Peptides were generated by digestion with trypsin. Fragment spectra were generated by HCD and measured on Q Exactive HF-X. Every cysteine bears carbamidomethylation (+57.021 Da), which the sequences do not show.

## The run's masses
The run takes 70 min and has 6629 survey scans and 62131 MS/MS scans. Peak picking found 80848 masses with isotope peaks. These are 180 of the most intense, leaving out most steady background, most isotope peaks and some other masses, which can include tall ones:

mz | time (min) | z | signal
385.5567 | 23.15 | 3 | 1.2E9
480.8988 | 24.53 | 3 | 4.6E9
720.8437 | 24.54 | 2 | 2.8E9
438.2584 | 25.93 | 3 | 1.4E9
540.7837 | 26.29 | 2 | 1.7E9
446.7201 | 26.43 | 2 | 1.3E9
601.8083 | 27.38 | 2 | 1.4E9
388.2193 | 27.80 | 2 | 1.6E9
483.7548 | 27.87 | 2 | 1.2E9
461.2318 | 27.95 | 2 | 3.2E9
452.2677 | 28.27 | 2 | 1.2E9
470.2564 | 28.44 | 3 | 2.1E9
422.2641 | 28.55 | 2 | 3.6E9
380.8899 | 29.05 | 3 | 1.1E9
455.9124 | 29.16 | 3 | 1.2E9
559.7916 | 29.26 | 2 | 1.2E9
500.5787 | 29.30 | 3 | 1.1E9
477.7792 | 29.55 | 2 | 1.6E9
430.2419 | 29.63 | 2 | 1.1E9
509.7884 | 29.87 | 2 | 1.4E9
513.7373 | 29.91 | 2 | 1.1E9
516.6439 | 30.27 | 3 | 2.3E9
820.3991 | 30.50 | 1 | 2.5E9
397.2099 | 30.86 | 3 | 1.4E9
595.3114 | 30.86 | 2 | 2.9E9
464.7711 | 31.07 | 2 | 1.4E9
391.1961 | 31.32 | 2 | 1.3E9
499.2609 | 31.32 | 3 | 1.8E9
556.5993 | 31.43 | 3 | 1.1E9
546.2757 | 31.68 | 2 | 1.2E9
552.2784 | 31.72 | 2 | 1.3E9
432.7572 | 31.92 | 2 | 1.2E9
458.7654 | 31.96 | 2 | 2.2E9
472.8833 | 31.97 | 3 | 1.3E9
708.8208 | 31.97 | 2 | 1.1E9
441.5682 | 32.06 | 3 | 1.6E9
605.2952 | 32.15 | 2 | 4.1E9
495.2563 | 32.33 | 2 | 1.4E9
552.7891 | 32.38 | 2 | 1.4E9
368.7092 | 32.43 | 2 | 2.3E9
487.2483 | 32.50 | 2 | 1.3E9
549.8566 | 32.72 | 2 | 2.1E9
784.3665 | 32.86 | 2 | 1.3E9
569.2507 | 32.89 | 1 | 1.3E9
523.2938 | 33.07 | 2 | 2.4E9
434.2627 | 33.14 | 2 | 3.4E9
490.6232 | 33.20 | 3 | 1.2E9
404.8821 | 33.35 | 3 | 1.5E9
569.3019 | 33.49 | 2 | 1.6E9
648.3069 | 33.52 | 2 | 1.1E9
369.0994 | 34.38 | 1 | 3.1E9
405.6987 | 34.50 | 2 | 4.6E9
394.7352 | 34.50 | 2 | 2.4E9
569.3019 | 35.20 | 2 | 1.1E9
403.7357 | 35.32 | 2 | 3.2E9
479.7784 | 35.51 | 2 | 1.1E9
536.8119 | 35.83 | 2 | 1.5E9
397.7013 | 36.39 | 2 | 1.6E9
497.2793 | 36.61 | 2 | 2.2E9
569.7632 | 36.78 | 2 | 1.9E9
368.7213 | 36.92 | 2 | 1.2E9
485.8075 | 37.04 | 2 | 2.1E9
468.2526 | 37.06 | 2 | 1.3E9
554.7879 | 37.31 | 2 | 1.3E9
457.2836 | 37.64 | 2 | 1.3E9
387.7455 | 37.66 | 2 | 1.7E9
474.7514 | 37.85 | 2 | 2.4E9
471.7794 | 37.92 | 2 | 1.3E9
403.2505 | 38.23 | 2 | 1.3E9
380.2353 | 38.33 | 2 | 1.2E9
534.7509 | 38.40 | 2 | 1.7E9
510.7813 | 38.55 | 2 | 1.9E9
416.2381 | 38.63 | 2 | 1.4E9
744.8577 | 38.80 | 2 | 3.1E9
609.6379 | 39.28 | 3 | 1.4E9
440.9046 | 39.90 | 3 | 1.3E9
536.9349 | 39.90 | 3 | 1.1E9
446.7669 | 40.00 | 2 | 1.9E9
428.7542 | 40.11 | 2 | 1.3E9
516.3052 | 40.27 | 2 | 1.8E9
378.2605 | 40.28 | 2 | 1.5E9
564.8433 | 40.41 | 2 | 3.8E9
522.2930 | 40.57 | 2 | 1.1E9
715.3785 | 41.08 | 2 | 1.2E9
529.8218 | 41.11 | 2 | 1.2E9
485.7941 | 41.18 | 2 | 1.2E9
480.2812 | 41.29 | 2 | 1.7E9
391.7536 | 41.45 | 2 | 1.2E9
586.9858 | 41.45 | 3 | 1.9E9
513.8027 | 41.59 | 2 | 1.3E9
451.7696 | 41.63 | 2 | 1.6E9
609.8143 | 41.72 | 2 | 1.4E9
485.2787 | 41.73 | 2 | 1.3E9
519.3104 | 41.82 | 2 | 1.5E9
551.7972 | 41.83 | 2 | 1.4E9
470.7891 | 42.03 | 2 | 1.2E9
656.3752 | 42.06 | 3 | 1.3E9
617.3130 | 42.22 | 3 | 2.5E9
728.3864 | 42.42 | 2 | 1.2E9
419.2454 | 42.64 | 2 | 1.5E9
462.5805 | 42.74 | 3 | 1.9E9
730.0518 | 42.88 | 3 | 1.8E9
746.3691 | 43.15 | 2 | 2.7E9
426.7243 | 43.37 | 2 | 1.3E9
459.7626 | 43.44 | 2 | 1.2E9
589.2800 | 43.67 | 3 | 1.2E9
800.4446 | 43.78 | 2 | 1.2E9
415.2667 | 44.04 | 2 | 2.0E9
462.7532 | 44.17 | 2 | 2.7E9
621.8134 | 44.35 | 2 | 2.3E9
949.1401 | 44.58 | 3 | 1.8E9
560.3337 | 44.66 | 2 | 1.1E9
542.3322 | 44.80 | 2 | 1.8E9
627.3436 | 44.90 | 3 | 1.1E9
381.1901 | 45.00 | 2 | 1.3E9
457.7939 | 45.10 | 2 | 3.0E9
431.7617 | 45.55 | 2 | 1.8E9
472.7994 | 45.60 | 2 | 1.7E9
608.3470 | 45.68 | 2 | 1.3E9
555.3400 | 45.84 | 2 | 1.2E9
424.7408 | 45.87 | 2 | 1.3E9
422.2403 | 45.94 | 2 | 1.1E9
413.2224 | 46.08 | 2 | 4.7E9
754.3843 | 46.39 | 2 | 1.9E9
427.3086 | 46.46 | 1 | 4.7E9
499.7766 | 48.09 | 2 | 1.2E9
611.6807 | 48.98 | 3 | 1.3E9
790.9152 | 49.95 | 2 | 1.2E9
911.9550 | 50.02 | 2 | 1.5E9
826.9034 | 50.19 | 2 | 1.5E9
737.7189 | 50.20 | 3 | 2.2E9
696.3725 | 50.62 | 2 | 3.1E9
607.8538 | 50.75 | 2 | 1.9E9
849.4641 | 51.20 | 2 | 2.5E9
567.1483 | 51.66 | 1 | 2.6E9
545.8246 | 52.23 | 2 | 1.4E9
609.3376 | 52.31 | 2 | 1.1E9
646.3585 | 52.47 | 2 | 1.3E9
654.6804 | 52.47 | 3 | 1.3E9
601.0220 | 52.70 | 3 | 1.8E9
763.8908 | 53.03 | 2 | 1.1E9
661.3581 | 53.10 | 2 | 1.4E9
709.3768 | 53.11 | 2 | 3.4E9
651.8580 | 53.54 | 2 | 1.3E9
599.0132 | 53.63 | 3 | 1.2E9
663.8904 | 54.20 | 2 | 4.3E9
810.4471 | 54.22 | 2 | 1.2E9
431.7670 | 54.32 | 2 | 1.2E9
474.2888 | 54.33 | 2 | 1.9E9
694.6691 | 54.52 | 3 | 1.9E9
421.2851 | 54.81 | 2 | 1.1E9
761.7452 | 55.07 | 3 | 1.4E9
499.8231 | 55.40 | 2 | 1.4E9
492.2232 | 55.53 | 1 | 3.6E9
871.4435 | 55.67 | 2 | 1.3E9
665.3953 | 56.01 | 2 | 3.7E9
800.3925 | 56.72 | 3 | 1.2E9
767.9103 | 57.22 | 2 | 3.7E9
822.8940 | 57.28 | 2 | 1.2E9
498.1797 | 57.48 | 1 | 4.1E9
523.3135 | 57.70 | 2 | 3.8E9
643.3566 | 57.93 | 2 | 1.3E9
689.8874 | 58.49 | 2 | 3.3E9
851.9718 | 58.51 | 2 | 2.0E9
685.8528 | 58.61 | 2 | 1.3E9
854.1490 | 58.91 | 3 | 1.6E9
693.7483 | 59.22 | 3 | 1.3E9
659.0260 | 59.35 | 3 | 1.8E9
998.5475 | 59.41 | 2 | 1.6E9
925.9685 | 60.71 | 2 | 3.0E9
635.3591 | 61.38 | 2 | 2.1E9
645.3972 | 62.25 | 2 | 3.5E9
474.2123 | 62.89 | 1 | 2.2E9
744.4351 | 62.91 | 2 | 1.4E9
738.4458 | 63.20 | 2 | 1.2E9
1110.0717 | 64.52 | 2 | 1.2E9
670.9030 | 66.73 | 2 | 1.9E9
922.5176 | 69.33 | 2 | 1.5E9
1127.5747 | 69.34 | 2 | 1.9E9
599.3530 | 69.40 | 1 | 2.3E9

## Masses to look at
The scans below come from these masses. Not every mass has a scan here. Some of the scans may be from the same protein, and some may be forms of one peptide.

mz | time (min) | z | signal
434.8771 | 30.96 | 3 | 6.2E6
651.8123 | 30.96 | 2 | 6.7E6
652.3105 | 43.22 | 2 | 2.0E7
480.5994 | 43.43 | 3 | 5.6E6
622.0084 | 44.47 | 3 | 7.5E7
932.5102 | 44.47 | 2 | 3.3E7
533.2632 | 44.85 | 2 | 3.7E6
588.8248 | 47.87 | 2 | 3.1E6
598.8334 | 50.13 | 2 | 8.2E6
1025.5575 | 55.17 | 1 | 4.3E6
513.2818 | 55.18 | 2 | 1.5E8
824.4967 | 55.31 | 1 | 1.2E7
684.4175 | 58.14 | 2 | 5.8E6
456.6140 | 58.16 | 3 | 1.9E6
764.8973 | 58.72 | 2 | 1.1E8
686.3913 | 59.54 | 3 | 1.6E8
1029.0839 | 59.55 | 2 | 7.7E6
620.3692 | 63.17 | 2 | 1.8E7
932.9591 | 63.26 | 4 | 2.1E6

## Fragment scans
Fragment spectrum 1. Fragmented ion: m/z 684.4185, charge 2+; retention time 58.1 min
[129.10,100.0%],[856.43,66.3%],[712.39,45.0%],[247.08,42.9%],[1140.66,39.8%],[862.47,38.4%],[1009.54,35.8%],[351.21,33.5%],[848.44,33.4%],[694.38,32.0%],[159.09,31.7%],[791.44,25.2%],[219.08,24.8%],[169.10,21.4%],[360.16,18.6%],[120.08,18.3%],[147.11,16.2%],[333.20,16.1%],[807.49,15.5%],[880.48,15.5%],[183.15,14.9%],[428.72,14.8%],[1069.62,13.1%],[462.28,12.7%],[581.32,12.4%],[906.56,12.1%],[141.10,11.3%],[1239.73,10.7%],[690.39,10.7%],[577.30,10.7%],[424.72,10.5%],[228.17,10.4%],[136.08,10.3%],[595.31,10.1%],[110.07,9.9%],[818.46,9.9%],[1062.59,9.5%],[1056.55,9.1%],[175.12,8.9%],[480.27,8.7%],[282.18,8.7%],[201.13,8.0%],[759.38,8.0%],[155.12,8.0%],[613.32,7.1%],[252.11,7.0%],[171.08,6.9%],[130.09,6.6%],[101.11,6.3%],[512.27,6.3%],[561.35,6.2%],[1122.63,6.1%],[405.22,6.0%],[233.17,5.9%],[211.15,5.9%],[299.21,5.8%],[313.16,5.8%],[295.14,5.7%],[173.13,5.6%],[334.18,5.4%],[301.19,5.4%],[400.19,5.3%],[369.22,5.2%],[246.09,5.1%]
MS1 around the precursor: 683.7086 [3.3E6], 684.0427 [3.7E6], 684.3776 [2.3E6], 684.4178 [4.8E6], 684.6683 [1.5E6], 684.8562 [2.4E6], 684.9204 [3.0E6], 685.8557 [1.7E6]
Peak labels: y1-H2O (129.10) | y9 (1140.66) | immonium W (159.09) | immonium F (120.08) | y1 (147.11) | y2 (333.20) | y6 (807.49) | y8 (1069.62) | b4 (462.28) | y4 (581.32) | y7 (906.56) | y10 (1239.73) | b2 (228.17) | immonium Y (136.08) | y3 (480.27) | b3-NH3 (282.18) | y1-NH3 (130.09) | a1 (101.11) | b5 (561.35) | b2-NH3 (211.15) | b3 (299.21) | internal VAY (334.18)
Match: KVAYVILTFWK
Chance of being right: 0.99
Apparently also in the isolation window: DMLFATLDTSVR (2+), giving y1 (175.12) | b2 (247.08) | b3 (360.16) | y5 (577.30) | y6 (690.39) | y7 (791.44) | y8 (862.47) | y9 (1009.54) | y10 (1122.63)

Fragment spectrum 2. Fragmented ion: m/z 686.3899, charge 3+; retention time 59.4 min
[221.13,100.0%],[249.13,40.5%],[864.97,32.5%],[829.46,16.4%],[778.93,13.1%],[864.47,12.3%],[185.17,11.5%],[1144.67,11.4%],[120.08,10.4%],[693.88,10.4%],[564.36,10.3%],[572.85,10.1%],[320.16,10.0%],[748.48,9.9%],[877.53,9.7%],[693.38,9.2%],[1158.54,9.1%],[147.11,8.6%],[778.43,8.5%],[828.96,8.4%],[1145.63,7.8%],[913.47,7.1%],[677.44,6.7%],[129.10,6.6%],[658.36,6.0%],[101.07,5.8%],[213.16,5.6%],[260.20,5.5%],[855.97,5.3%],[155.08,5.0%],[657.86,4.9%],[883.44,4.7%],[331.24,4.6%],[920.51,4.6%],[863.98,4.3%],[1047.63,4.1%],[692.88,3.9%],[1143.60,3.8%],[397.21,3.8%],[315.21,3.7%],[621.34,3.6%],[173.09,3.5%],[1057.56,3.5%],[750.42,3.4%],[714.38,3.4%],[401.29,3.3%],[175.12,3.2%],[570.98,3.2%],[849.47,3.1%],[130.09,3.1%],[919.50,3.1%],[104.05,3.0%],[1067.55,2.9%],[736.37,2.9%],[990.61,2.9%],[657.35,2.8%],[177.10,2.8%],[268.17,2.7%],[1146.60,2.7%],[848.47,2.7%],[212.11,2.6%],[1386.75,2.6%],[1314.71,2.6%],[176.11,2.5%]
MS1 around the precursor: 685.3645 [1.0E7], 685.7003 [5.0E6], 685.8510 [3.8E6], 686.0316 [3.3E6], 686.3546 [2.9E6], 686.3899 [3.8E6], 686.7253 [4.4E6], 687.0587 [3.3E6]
Peak labels: y4 (564.36) | y10(2+) (572.85) | y6 (748.48) | y7 (877.53) | b8 (913.47) | y5 (677.44) | immonium Q (101.07) | y9 (1047.63) | b6 (714.38) | y3 (401.29) | y1 (175.12) | b10 (1067.55) | y8 (990.61)
Match: IKEDLDAQPGLEALYLLR
Chance of being right: 0.90
Apparently also in the isolation window: VLGSMFDGIEFR (2+), giving b2 (213.16) | y5 (621.34) | y6 (736.37) | y7 (883.44) | y10 (1158.54)

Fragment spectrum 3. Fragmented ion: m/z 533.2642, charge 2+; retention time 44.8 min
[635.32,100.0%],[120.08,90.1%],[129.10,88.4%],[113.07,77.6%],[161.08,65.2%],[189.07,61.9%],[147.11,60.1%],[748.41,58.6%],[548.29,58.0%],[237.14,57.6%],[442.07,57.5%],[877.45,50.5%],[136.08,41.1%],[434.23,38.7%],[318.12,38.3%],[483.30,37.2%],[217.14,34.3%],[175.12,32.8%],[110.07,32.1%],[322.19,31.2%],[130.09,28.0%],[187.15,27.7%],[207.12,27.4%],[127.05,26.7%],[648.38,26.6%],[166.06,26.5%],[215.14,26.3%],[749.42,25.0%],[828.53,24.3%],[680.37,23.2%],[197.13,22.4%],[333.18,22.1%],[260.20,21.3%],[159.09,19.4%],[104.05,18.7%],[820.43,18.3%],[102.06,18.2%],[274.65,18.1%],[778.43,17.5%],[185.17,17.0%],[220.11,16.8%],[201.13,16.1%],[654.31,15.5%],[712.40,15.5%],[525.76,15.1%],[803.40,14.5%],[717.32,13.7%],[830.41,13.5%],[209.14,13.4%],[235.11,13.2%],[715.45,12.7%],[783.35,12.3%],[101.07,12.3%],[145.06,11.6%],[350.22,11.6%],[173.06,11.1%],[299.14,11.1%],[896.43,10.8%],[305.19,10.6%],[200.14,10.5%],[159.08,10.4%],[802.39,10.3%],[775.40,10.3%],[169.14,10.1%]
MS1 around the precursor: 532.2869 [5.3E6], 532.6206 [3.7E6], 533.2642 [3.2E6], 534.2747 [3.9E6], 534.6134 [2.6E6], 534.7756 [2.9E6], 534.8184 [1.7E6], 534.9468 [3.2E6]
Peak labels: y5 (635.32) | immonium F (120.08) | a2 (161.08) | b2 (189.07) | y6 (748.41) | y4 (548.29) | y7 (877.45) | b3 (318.12) | y1 (175.12) | y2 (322.19) | immonium M (104.05) | immonium E (102.06) | y4(2+) (274.65)
Match: GMEISPEFR
Chance of being right: 0.99
Apparently also in the isolation window: GDNYRPVIFVTGEK (3+), giving y1 (147.11) | b2 (173.06) | y3 (333.18) | y4 (434.23) | y6 (680.37) | b7 (802.39)

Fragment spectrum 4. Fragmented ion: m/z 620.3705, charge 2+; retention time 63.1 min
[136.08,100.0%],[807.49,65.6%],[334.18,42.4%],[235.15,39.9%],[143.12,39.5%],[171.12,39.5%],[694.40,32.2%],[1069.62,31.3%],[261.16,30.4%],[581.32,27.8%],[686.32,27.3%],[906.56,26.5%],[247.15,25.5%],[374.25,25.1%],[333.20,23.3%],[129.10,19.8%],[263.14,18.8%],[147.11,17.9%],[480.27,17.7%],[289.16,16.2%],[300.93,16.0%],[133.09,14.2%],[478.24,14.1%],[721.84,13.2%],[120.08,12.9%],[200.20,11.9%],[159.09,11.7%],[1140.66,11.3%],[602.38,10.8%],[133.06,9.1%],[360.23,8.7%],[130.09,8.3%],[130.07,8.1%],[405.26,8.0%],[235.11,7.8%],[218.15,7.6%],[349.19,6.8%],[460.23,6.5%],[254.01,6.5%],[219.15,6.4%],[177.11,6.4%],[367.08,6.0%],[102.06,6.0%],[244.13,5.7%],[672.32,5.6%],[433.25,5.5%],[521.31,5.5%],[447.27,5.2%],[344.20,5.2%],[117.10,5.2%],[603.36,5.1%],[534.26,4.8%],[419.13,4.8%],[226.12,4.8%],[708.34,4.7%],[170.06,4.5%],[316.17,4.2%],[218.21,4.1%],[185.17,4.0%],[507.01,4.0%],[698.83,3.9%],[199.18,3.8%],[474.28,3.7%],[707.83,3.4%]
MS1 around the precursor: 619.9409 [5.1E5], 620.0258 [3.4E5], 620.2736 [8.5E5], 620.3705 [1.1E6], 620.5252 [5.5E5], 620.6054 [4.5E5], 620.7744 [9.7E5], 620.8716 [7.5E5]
Relative to scan 1, the neutral mass is about 128.10 Da lighter. Recurring here: that scan's y1, y2, y3, y4, y6, y7, y8 and y9. Moved by the same mass: that scan's b3 to 171.12 (b2 here), b4 to 334.18 (b3 here), b5 to 433.25 (b4 here).
Peak labels: immonium Y (136.08) | y6 (807.49) | b3 (334.18) | internal YV-CO (235.15) | a2 (143.12) | b2 (171.12) | y5 (694.40) | y8 (1069.62) | y4 (581.32) | y7 (906.56) | y2 (333.20) | y1-H2O (129.10) | internal YV (263.14) | y1 (147.11) | y3 (480.27) | immonium F (120.08) | immonium W (159.09) | y9 (1140.66) | y1-NH3 (130.09) | a4 (405.26) | internal AY (235.11) | b4 (433.25) | internal AYVI (447.27) | b3-H2O (316.17)
Match: VAYVILTFWK
Chance of being right: 0.99

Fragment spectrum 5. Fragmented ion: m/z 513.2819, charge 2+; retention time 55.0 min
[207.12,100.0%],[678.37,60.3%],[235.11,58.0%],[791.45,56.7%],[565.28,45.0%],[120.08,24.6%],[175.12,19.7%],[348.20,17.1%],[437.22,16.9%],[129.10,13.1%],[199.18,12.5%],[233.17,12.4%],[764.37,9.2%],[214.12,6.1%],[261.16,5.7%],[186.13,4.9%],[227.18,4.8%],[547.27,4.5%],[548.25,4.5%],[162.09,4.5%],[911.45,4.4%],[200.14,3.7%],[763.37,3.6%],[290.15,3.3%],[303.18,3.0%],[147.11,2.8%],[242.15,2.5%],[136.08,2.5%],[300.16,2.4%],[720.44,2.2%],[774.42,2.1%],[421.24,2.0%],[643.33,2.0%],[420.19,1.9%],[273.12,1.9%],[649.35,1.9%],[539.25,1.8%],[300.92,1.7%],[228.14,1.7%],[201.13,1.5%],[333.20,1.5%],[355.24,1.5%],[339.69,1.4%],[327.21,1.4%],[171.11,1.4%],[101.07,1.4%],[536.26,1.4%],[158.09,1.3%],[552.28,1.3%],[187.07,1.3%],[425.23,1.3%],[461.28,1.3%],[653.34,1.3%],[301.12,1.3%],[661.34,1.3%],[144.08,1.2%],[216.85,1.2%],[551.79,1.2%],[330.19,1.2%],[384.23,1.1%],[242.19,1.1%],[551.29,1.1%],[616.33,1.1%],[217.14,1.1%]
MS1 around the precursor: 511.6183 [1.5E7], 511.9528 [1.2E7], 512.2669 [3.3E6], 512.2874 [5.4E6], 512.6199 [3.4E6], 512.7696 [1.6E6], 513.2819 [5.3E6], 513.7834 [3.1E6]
Peak labels: a2 (207.12) | y5 (678.37) | b2 (235.11) | y6 (791.45) | y4 (565.28) | immonium F (120.08) | y1 (175.12) | b3 (348.20) | y3 (437.22) | internal LL-CO (199.18) | internal FL-CO (233.17) | internal FL (261.16) | internal LL (227.18) | y4-H2O (547.27) | y4-NH3 (548.25) | y2 (290.15) | internal LQ (242.15) | y6-NH3 (774.42) | y3-NH3 (420.19) | y2-NH3 (273.12) | internal LLQ (355.24) | y5(2+) (339.69) | immonium Q (101.07) | y1-NH3 (158.09) | b4 (461.28) | y5-NH3 (661.34) | b3-H2O (330.19)
Match: SFLLQFDR
Chance of being right: 0.99

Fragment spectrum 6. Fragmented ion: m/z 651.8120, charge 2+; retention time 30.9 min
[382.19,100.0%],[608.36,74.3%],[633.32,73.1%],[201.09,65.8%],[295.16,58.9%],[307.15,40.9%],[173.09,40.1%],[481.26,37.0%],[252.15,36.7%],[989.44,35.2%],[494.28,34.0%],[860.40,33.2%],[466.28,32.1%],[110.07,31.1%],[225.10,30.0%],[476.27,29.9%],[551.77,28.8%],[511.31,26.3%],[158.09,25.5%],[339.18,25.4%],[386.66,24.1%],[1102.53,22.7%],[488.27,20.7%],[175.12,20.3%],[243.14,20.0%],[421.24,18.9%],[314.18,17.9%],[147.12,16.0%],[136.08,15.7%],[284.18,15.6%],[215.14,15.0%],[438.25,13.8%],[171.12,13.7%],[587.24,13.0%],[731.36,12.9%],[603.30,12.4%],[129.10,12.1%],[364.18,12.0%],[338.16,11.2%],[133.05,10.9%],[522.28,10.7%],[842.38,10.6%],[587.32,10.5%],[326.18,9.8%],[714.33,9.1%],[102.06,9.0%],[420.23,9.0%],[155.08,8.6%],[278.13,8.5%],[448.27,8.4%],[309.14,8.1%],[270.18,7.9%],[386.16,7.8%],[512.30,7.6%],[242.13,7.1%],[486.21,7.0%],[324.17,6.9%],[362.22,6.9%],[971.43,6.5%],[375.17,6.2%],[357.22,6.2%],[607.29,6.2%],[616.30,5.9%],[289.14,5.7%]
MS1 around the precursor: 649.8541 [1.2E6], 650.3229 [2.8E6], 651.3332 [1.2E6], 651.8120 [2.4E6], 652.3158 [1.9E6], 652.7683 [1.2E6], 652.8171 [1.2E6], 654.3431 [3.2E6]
Peak labels: b2 (201.09) | a2 (173.09) | y8 (989.44) | y7 (860.40) | immonium H (110.07) | y9(2+) (551.77) | y9 (1102.53) | y4 (488.27) | b3 (314.18) | y1 (147.12) | y2 (284.18) | y6 (731.36) | y5 (603.30) | y1-H2O (129.10) | y6-NH3 (714.33) | immonium E (102.06) | y8-H2O (971.43) | y10-H2O(2+) (607.29)
Match: AELEEQDGFHK
Chance of being right: 0.99

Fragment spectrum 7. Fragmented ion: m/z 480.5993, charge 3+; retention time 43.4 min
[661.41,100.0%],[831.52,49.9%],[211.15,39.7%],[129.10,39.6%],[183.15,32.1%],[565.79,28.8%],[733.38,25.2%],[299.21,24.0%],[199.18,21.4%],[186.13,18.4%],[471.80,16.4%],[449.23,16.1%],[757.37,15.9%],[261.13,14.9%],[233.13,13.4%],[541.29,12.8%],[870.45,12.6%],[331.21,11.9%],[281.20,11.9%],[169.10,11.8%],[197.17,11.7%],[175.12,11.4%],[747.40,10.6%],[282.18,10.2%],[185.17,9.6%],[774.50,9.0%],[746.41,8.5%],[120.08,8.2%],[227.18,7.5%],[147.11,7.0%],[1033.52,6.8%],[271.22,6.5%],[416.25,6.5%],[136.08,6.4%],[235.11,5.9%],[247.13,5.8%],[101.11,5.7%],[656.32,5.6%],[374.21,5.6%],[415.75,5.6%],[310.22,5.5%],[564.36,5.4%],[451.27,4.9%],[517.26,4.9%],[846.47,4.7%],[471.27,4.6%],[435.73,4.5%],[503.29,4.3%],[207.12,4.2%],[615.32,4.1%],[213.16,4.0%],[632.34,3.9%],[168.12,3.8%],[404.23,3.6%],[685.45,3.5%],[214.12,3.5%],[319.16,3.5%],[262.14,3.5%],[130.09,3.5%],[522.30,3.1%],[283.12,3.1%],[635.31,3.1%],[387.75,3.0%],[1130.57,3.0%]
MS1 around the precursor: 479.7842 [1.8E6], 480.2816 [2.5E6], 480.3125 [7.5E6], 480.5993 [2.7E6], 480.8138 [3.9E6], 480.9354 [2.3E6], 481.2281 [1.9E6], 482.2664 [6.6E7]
Peak labels: b2 (211.15) | a2 (183.15) | y9(2+) (565.79) | y6 (757.37) | y4 (541.29) | y7 (870.45) | y1 (175.12) | y8 (1033.52) | immonium Y (136.08) | y5 (656.32) | internal PYI (374.21) | b3 (310.22) | y8(2+) (517.26) | y7(2+) (435.73) | y10(2+) (615.32) | y3 (404.23) | y4-H2O(2+) (262.14) | y9 (1130.57)
Match: PLVPYITDHQTR
Chance of being right: 0.99

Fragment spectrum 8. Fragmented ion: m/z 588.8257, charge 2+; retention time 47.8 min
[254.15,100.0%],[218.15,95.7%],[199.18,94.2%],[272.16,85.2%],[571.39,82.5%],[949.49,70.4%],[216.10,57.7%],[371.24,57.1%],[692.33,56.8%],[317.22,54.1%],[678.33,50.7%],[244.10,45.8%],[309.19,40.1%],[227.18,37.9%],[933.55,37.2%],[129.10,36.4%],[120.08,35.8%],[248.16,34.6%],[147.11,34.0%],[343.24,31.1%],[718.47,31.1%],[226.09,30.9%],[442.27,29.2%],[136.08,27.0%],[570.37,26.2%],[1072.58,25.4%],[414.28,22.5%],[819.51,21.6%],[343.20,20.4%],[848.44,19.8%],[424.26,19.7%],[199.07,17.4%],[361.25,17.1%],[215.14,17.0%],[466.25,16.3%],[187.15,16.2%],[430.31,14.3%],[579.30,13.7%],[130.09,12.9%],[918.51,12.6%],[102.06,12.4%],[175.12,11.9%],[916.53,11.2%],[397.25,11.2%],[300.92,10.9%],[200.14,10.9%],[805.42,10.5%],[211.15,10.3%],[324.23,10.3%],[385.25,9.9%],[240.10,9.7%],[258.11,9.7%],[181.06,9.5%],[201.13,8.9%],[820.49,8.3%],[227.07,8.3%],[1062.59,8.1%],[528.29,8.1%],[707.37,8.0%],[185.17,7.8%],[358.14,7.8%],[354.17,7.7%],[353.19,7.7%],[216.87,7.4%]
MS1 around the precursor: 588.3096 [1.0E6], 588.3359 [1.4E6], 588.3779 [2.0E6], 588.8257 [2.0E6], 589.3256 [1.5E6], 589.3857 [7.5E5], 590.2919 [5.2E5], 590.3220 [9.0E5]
Peak labels: y5 (571.39) | a2 (216.10) | b2 (244.10) | y8 (933.55) | y1-H2O (129.10) | immonium F (120.08) | y2 (248.16) | y1 (147.11) | y3-H2O (343.24) | y6 (718.47) | b2-H2O (226.09) | y7 (819.51) | y3 (361.25) | y1-NH3 (130.09) | immonium E (102.06) | y8-NH3 (916.53) | internal PLI (324.23) | b2-NH3 (227.07) | y9 (1062.59) | b3 (358.14)
Match: NENTFPLITK
Chance of being right: 0.99

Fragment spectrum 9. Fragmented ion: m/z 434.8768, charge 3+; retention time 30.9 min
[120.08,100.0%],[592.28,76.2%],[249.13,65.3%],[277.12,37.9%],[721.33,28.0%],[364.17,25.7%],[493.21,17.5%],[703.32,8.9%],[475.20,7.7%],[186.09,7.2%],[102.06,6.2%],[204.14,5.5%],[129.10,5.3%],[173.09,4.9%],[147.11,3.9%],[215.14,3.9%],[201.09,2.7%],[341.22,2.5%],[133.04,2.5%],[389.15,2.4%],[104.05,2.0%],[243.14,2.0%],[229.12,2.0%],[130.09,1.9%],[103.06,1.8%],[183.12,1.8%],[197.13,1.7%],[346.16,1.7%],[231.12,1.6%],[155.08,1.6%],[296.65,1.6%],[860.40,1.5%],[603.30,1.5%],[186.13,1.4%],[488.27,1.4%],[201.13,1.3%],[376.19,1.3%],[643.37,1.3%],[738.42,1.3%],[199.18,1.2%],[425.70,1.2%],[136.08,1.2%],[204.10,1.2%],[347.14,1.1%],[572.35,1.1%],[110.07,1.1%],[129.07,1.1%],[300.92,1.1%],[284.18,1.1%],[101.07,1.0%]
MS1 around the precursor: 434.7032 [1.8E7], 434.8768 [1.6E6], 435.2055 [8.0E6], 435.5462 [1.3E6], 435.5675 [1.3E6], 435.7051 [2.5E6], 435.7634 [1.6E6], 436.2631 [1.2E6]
Same neutral mass as scan 6, in a different charge state and at about the same time. Recurring here: scan 6's b2, y1, y2, y4, y5 and y7.
Peak labels: immonium F (120.08) | immonium E (102.06) | y1-H2O (129.10) | a2 (173.09) | y1 (147.11) | b2 (201.09) | y1-NH3 (130.09) | y7 (860.40) | y5 (603.30) | y4 (488.27) | immonium H (110.07) | y2 (284.18) | immonium Q (101.07)
Match: AELEEQDGFHK
Chance of being right: 0.99
Apparently also in the isolation window: FEVECGK (2+), giving y2 (204.14) | b2 (277.12) | y3 (364.17) | b3 (376.19) | y4 (493.21) | y5 (592.28) | y6 (721.33)

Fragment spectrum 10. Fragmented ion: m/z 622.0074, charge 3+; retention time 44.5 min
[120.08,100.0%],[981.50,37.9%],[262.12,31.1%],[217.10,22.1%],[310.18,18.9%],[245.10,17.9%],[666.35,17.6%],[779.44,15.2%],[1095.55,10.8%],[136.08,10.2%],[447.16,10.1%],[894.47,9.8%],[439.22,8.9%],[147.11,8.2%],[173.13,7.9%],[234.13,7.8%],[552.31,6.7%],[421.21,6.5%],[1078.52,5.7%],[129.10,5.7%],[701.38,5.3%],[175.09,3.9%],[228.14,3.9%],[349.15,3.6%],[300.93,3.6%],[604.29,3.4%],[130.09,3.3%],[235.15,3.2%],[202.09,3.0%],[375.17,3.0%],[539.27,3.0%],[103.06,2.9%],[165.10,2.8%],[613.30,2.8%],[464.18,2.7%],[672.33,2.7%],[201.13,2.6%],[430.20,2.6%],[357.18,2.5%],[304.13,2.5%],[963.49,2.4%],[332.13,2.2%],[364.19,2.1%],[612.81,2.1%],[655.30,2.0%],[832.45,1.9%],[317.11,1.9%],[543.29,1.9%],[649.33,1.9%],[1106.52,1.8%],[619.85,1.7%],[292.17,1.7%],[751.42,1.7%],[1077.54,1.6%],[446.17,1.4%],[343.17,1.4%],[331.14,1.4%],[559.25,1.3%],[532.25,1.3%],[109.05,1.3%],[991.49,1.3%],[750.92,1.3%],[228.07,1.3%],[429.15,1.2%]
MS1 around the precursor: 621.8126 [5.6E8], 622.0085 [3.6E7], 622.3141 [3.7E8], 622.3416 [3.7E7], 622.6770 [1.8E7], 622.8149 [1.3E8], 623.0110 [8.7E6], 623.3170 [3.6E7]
Peak labels: immonium Y (136.08) | y1 (147.11) | a2 (173.13) | y1-H2O (129.10) | y12(2+) (701.38) | y1-NH3 (130.09) | b2 (201.13) | b3 (364.19) | y14(2+) (832.45) | y11(2+) (619.85) | y13(2+) 13C (751.42) | y13(2+) (750.92)
Match: SLYVYTTTGTRPYLTK
Chance of being right: 0.90
Apparently also in the isolation window: FNSDINLEYK (2+), giving b2 (262.12) | y2 (310.18) | b3 (349.15) | y3 (439.22) | b4 (464.18) | y4 (552.31) | y5 (666.35) | y6 (779.44) | y7 (894.47) | y8 (981.50) | y9 (1095.55)

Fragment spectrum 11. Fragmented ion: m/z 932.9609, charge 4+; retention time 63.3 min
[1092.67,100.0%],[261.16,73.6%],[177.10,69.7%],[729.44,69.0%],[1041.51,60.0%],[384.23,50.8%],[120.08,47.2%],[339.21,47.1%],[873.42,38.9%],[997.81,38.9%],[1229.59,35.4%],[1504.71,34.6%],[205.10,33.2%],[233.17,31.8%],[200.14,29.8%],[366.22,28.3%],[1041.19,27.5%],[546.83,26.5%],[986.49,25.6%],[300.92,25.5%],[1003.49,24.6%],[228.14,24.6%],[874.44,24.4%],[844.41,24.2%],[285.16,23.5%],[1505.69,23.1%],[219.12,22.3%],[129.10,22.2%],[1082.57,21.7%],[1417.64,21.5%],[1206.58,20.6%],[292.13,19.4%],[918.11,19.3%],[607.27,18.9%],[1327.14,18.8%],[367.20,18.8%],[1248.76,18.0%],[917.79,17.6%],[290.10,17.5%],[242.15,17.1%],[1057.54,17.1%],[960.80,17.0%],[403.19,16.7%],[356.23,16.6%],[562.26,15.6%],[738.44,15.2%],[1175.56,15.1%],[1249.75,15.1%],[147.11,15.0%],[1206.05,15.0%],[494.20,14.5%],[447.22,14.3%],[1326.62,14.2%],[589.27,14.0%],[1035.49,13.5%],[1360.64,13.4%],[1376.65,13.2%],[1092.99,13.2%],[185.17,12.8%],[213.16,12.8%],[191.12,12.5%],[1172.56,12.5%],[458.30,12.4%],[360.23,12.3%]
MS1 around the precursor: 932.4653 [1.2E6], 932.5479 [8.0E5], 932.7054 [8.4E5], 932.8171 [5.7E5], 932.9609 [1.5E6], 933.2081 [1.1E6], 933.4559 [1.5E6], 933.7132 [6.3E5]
Peak labels: a2 (177.10) | immonium F (120.08) | y26(2+) (1504.71) | b2 (205.10) | y27(3+) (1041.19) | y26(3+) (1003.49) | y1-H2O (129.10) | b3 (292.13) | b6 (607.27) | y24(3+) (917.79) | internal SSD (290.10) | b19-H2O(2+) (1057.54) | y25(3+) (960.80) | internal SSDI (403.19) | y5 (562.26) | y1 (147.11) | y21(2+) (1206.05) | b5 (494.20) | y4 (447.22) | y23(2+) (1326.62) | b6-H2O (589.27)
Match: GFSSDIIQEVLQNIDTQKDDEDEYAALKDQGDK as its M+1 isotope
Chance of being right: 0.75
Next best: GFSSDIIQEVLQNIDTQ[+0.9840]KDDEDEYAALKDQGDK, probability 0.10; other, probability 0.15

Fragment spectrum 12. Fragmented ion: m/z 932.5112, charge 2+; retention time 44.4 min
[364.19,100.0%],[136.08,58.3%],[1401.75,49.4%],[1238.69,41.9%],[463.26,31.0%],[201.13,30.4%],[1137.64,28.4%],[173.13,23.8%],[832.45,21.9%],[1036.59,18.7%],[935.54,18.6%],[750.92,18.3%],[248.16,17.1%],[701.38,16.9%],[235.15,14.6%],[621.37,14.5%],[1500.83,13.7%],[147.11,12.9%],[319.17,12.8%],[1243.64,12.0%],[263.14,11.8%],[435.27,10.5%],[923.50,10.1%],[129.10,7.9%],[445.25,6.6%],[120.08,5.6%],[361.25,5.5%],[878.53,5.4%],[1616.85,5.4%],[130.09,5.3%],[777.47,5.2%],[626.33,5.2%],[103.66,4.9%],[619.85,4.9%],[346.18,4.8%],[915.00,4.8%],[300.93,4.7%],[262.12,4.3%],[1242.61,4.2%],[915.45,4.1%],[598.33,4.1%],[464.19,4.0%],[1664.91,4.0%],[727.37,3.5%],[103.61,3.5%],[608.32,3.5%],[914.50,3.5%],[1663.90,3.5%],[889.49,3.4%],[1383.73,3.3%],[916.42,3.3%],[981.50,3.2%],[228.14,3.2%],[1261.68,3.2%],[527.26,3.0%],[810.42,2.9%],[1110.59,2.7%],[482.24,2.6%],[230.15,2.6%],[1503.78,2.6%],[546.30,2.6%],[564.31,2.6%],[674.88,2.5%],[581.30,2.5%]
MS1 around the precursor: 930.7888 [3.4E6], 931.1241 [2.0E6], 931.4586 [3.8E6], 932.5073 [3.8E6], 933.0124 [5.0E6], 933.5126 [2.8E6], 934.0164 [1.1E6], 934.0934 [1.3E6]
The same neutral mass as scan 10, at another charge and at about the same time. The peaks in common include that scan's b2, b3, y1, y11(2+), y12(2+), y13(2+) and y14(2+).
Peak labels: b3 (364.19) | immonium Y (136.08) | y12 (1401.75) | y11 (1238.69) | b4 (463.26) | b2 (201.13) | y10 (1137.64) | a2 (173.13) | y14(2+) (832.45) | y9 (1036.59) | y8 (935.54) | y13(2+) (750.92) | y2 (248.16) | y12(2+) (701.38) | internal YV-CO (235.15) | y5 (621.37) | y13 (1500.83) | y1 (147.11) | b11 (1243.64) | internal YV (263.14) | a4 (435.27) | parent-H2O(2+) (923.50) | y1-H2O (129.10) | b4-H2O (445.25) | y3 (361.25) | y7 (878.53) | b14 (1616.85) | y1-NH3 (130.09) | y6 (777.47) | b5 (626.33) | y11(2+) (619.85) | b3-H2O (346.18) | a5 (598.33) | y14 13C (1664.91) | b6 (727.37) | y14 (1663.90) | y12-H2O (1383.73) | internal YVYT (527.26) | b7-H2O (810.42) | y2-H2O (230.15) | b13 (1503.78)
Match: SLYVYTTTGTRPYLTK
Chance of being right: 0.99

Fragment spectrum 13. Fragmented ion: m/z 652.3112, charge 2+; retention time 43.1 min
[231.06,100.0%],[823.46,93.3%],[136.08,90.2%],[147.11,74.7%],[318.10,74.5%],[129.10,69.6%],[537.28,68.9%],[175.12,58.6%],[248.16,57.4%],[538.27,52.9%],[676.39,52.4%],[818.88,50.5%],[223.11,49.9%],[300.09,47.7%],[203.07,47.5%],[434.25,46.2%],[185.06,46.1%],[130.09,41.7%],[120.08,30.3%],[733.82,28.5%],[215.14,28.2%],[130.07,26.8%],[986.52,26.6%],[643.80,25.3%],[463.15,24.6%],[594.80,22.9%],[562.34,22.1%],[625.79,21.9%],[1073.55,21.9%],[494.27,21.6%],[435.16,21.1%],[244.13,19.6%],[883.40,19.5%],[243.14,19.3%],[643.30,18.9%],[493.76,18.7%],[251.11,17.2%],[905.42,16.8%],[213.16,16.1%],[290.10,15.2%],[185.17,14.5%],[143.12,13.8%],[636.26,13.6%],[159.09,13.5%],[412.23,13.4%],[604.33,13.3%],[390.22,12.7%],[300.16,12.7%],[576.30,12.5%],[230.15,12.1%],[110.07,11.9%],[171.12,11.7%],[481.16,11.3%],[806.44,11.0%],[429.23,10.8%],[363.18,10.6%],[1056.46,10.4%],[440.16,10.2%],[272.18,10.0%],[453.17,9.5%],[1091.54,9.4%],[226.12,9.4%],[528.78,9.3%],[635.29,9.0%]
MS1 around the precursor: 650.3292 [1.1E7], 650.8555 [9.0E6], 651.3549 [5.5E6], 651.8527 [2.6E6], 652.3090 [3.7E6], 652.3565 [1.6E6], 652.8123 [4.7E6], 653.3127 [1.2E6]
Peak labels: b2 (231.06) | y6 (823.46) | immonium Y (136.08) | y1 (147.11) | b3 (318.10) | y1-H2O (129.10) | y8(2+) (537.28) | y2 (248.16) | y5 (676.39) | internal SY-CO (223.11) | b3-H2O (300.09) | a2 (203.07) | y3 (434.25) | y1-NH3 (130.09) | immonium F (120.08) | y7 (986.52) | parent-NH3(2+) (643.80) | b4-H2O (463.15) | y9(2+) (594.80) | y4 (562.34) | y8 (1073.55) | y7(2+) 13C (494.27) | parent-H2O(2+) (643.30) | y7(2+) (493.76) | internal SY (251.11) | a3 (290.10) | immonium W (159.09) | y6(2+) (412.23) | internal FNK (390.22) | internal FNKW (576.30) | y2-H2O (230.15) | b4 (481.16) | y6-NH3 (806.44) | internal NKW (429.23) | b8 (1056.46) | a4 (453.17)
Match: DDSYFNKWTK
Chance of being right: 0.99

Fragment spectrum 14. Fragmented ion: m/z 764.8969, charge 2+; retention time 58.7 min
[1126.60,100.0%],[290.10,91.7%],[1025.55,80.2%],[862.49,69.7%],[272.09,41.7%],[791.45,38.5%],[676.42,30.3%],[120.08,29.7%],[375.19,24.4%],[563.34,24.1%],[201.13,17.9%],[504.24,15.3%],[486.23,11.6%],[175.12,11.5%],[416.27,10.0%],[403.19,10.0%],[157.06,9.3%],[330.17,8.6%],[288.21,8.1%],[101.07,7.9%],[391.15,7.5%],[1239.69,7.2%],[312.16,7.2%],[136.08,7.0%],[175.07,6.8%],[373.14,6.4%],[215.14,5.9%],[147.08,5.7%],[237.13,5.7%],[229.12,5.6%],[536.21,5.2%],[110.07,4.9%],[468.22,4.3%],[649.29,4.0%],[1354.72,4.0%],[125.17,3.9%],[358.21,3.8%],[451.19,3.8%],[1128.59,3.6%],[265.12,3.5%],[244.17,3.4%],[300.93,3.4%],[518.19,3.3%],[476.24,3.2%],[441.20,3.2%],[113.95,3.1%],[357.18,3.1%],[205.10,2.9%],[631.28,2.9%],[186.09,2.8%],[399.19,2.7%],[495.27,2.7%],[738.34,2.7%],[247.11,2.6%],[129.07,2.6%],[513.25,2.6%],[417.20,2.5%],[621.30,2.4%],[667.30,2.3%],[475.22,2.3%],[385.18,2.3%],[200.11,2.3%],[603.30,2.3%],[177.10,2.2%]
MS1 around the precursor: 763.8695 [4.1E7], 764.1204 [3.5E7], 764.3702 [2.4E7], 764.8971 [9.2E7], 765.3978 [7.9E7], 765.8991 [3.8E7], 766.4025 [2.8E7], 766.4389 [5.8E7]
Peak labels: y9 (1126.60) | b3 (290.10) | y8 (1025.55) | y7 (862.49) | b3-H2O (272.09) | y6 (791.45) | y5 (676.42) | immonium F (120.08) | a4 (375.19) | y4 (563.34) | internal DI-CO (201.13) | b5 (504.24) | b5-H2O (486.23) | y1 (175.12) | y3 (416.27) | b4 (403.19) | b2-H2O (157.06) | internal DIT (330.17) | y2 (288.21) | immonium Q (101.07) | y10 (1239.69) | internal DIT-H2O (312.16) | immonium Y (136.08) | b2 (175.07) | internal IT (215.14) | a2 (147.08) | internal TY-CO (237.13) | internal DI (229.12) | b6-H2O (649.29) | y11 (1354.72) | internal TYAD (451.19) | internal TY (265.12) | a5 (476.24) | b7 (738.34) | internal TY-H2O (247.11) | internal SDIT (417.20) | b6 (667.30) | b4-H2O (385.18)
Match: SSDITYADIFQLR
Chance of being right: 0.99

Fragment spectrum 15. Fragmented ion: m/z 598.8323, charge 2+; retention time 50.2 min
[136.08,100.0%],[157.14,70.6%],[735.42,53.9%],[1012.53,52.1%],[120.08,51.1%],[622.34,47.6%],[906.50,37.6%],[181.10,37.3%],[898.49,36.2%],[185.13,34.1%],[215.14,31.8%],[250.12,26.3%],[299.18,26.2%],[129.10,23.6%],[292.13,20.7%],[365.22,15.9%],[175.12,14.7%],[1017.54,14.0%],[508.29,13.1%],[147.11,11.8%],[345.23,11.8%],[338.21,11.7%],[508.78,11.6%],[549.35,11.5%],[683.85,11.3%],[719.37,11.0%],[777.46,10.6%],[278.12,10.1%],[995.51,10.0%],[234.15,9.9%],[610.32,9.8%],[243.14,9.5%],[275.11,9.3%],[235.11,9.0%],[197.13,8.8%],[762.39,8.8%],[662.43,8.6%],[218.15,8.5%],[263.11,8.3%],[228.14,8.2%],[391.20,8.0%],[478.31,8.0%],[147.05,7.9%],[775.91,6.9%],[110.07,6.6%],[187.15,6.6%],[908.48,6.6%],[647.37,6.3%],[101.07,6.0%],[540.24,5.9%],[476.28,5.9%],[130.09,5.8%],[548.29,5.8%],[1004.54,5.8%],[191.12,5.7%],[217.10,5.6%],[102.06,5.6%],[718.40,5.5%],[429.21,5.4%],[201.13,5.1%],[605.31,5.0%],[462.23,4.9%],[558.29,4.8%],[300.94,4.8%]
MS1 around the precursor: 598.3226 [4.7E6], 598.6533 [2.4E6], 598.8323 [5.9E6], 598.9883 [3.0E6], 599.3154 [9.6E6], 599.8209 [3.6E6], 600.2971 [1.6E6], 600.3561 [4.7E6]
Peak labels: immonium Y (136.08) | a2 (157.14) | y6 (735.42) | y8 (1012.53) | y5 (622.34) | y7 (898.49) | b2 (185.13) | internal NY-CO (250.12) | b3 (299.18) | y1 (175.12) | y4 (508.29) | y3 (345.23) | internal NY (278.12) | y8-NH3 (995.51) | internal LN (228.14) | internal LNY (391.20) | b9-H2O (1004.54) | y6-NH3 (718.40) | y5-NH3 (605.31)
Match: ALNYLNYGLR
Chance of being right: 0.99

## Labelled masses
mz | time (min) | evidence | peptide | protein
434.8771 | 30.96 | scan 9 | AELEEQDGFHK | recX
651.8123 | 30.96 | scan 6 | AELEEQDGFHK | recX
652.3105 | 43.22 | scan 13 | DDSYFNKWTK | Antibiotic biosynthesis monooxygenase (A0AAW9K525)
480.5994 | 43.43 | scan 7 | PLVPYITDHQTR | Antibiotic biosynthesis monooxygenase (A0AAW9K525)
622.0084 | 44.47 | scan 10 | SLYVYTTTGTRPYLTK | Antibiotic biosynthesis monooxygenase (A0AAW9K525)
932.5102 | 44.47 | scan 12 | SLYVYTTTGTRPYLTK | Antibiotic biosynthesis monooxygenase (A0AAW9K525)
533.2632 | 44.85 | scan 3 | GMEISPEFR | recX
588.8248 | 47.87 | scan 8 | NENTFPLITK | recX
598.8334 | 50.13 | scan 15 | ALNYLNYGLR | recX
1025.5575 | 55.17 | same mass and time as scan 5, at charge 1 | SFLLQFDR | Antibiotic biosynthesis monooxygenase (A0AAW9K525)
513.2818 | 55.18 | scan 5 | SFLLQFDR | Antibiotic biosynthesis monooxygenase (A0AAW9K525)
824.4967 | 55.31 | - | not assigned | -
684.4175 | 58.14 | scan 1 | KVAYVILTFWK | Antibiotic biosynthesis monooxygenase (A0AAW9K525)
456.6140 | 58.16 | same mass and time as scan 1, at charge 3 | KVAYVILTFWK | Antibiotic biosynthesis monooxygenase (A0AAW9K525)
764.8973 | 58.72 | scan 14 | SSDITYADIFQLR | Antibiotic biosynthesis monooxygenase (A0AAW9K525)
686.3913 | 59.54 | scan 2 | IKEDLDAQPGLEALYLLR | Antibiotic biosynthesis monooxygenase (A0AAW9K525)
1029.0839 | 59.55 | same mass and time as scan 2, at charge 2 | IKEDLDAQPGLEALYLLR | Antibiotic biosynthesis monooxygenase (A0AAW9K525)
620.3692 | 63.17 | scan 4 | VAYVILTFWK | Antibiotic biosynthesis monooxygenase (A0AAW9K525)
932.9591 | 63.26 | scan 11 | GFSSDIIQEVLQNIDTQKDDEDEYAALKDQGDK as its M+1 isotope (uncertain) | recX

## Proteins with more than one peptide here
- Scans 1, 2, 4, 5, 7, 10, 12, 13 and 14: 8 peptides of Antibiotic biosynthesis monooxygenase (RAK27_07345, A0AAW9K525). These scans cover residues 2-17, 87-112, 116-136 and 142-166 of its 166 residues.
- Scans 3, 6, 8, 9, 11 and 15: 5 peptides of Regulatory protein RecX (recX, A0AAW9JYA9). These scans cover residues 14-23, 59-78, 83-92 and 209-241 of its 286 residues.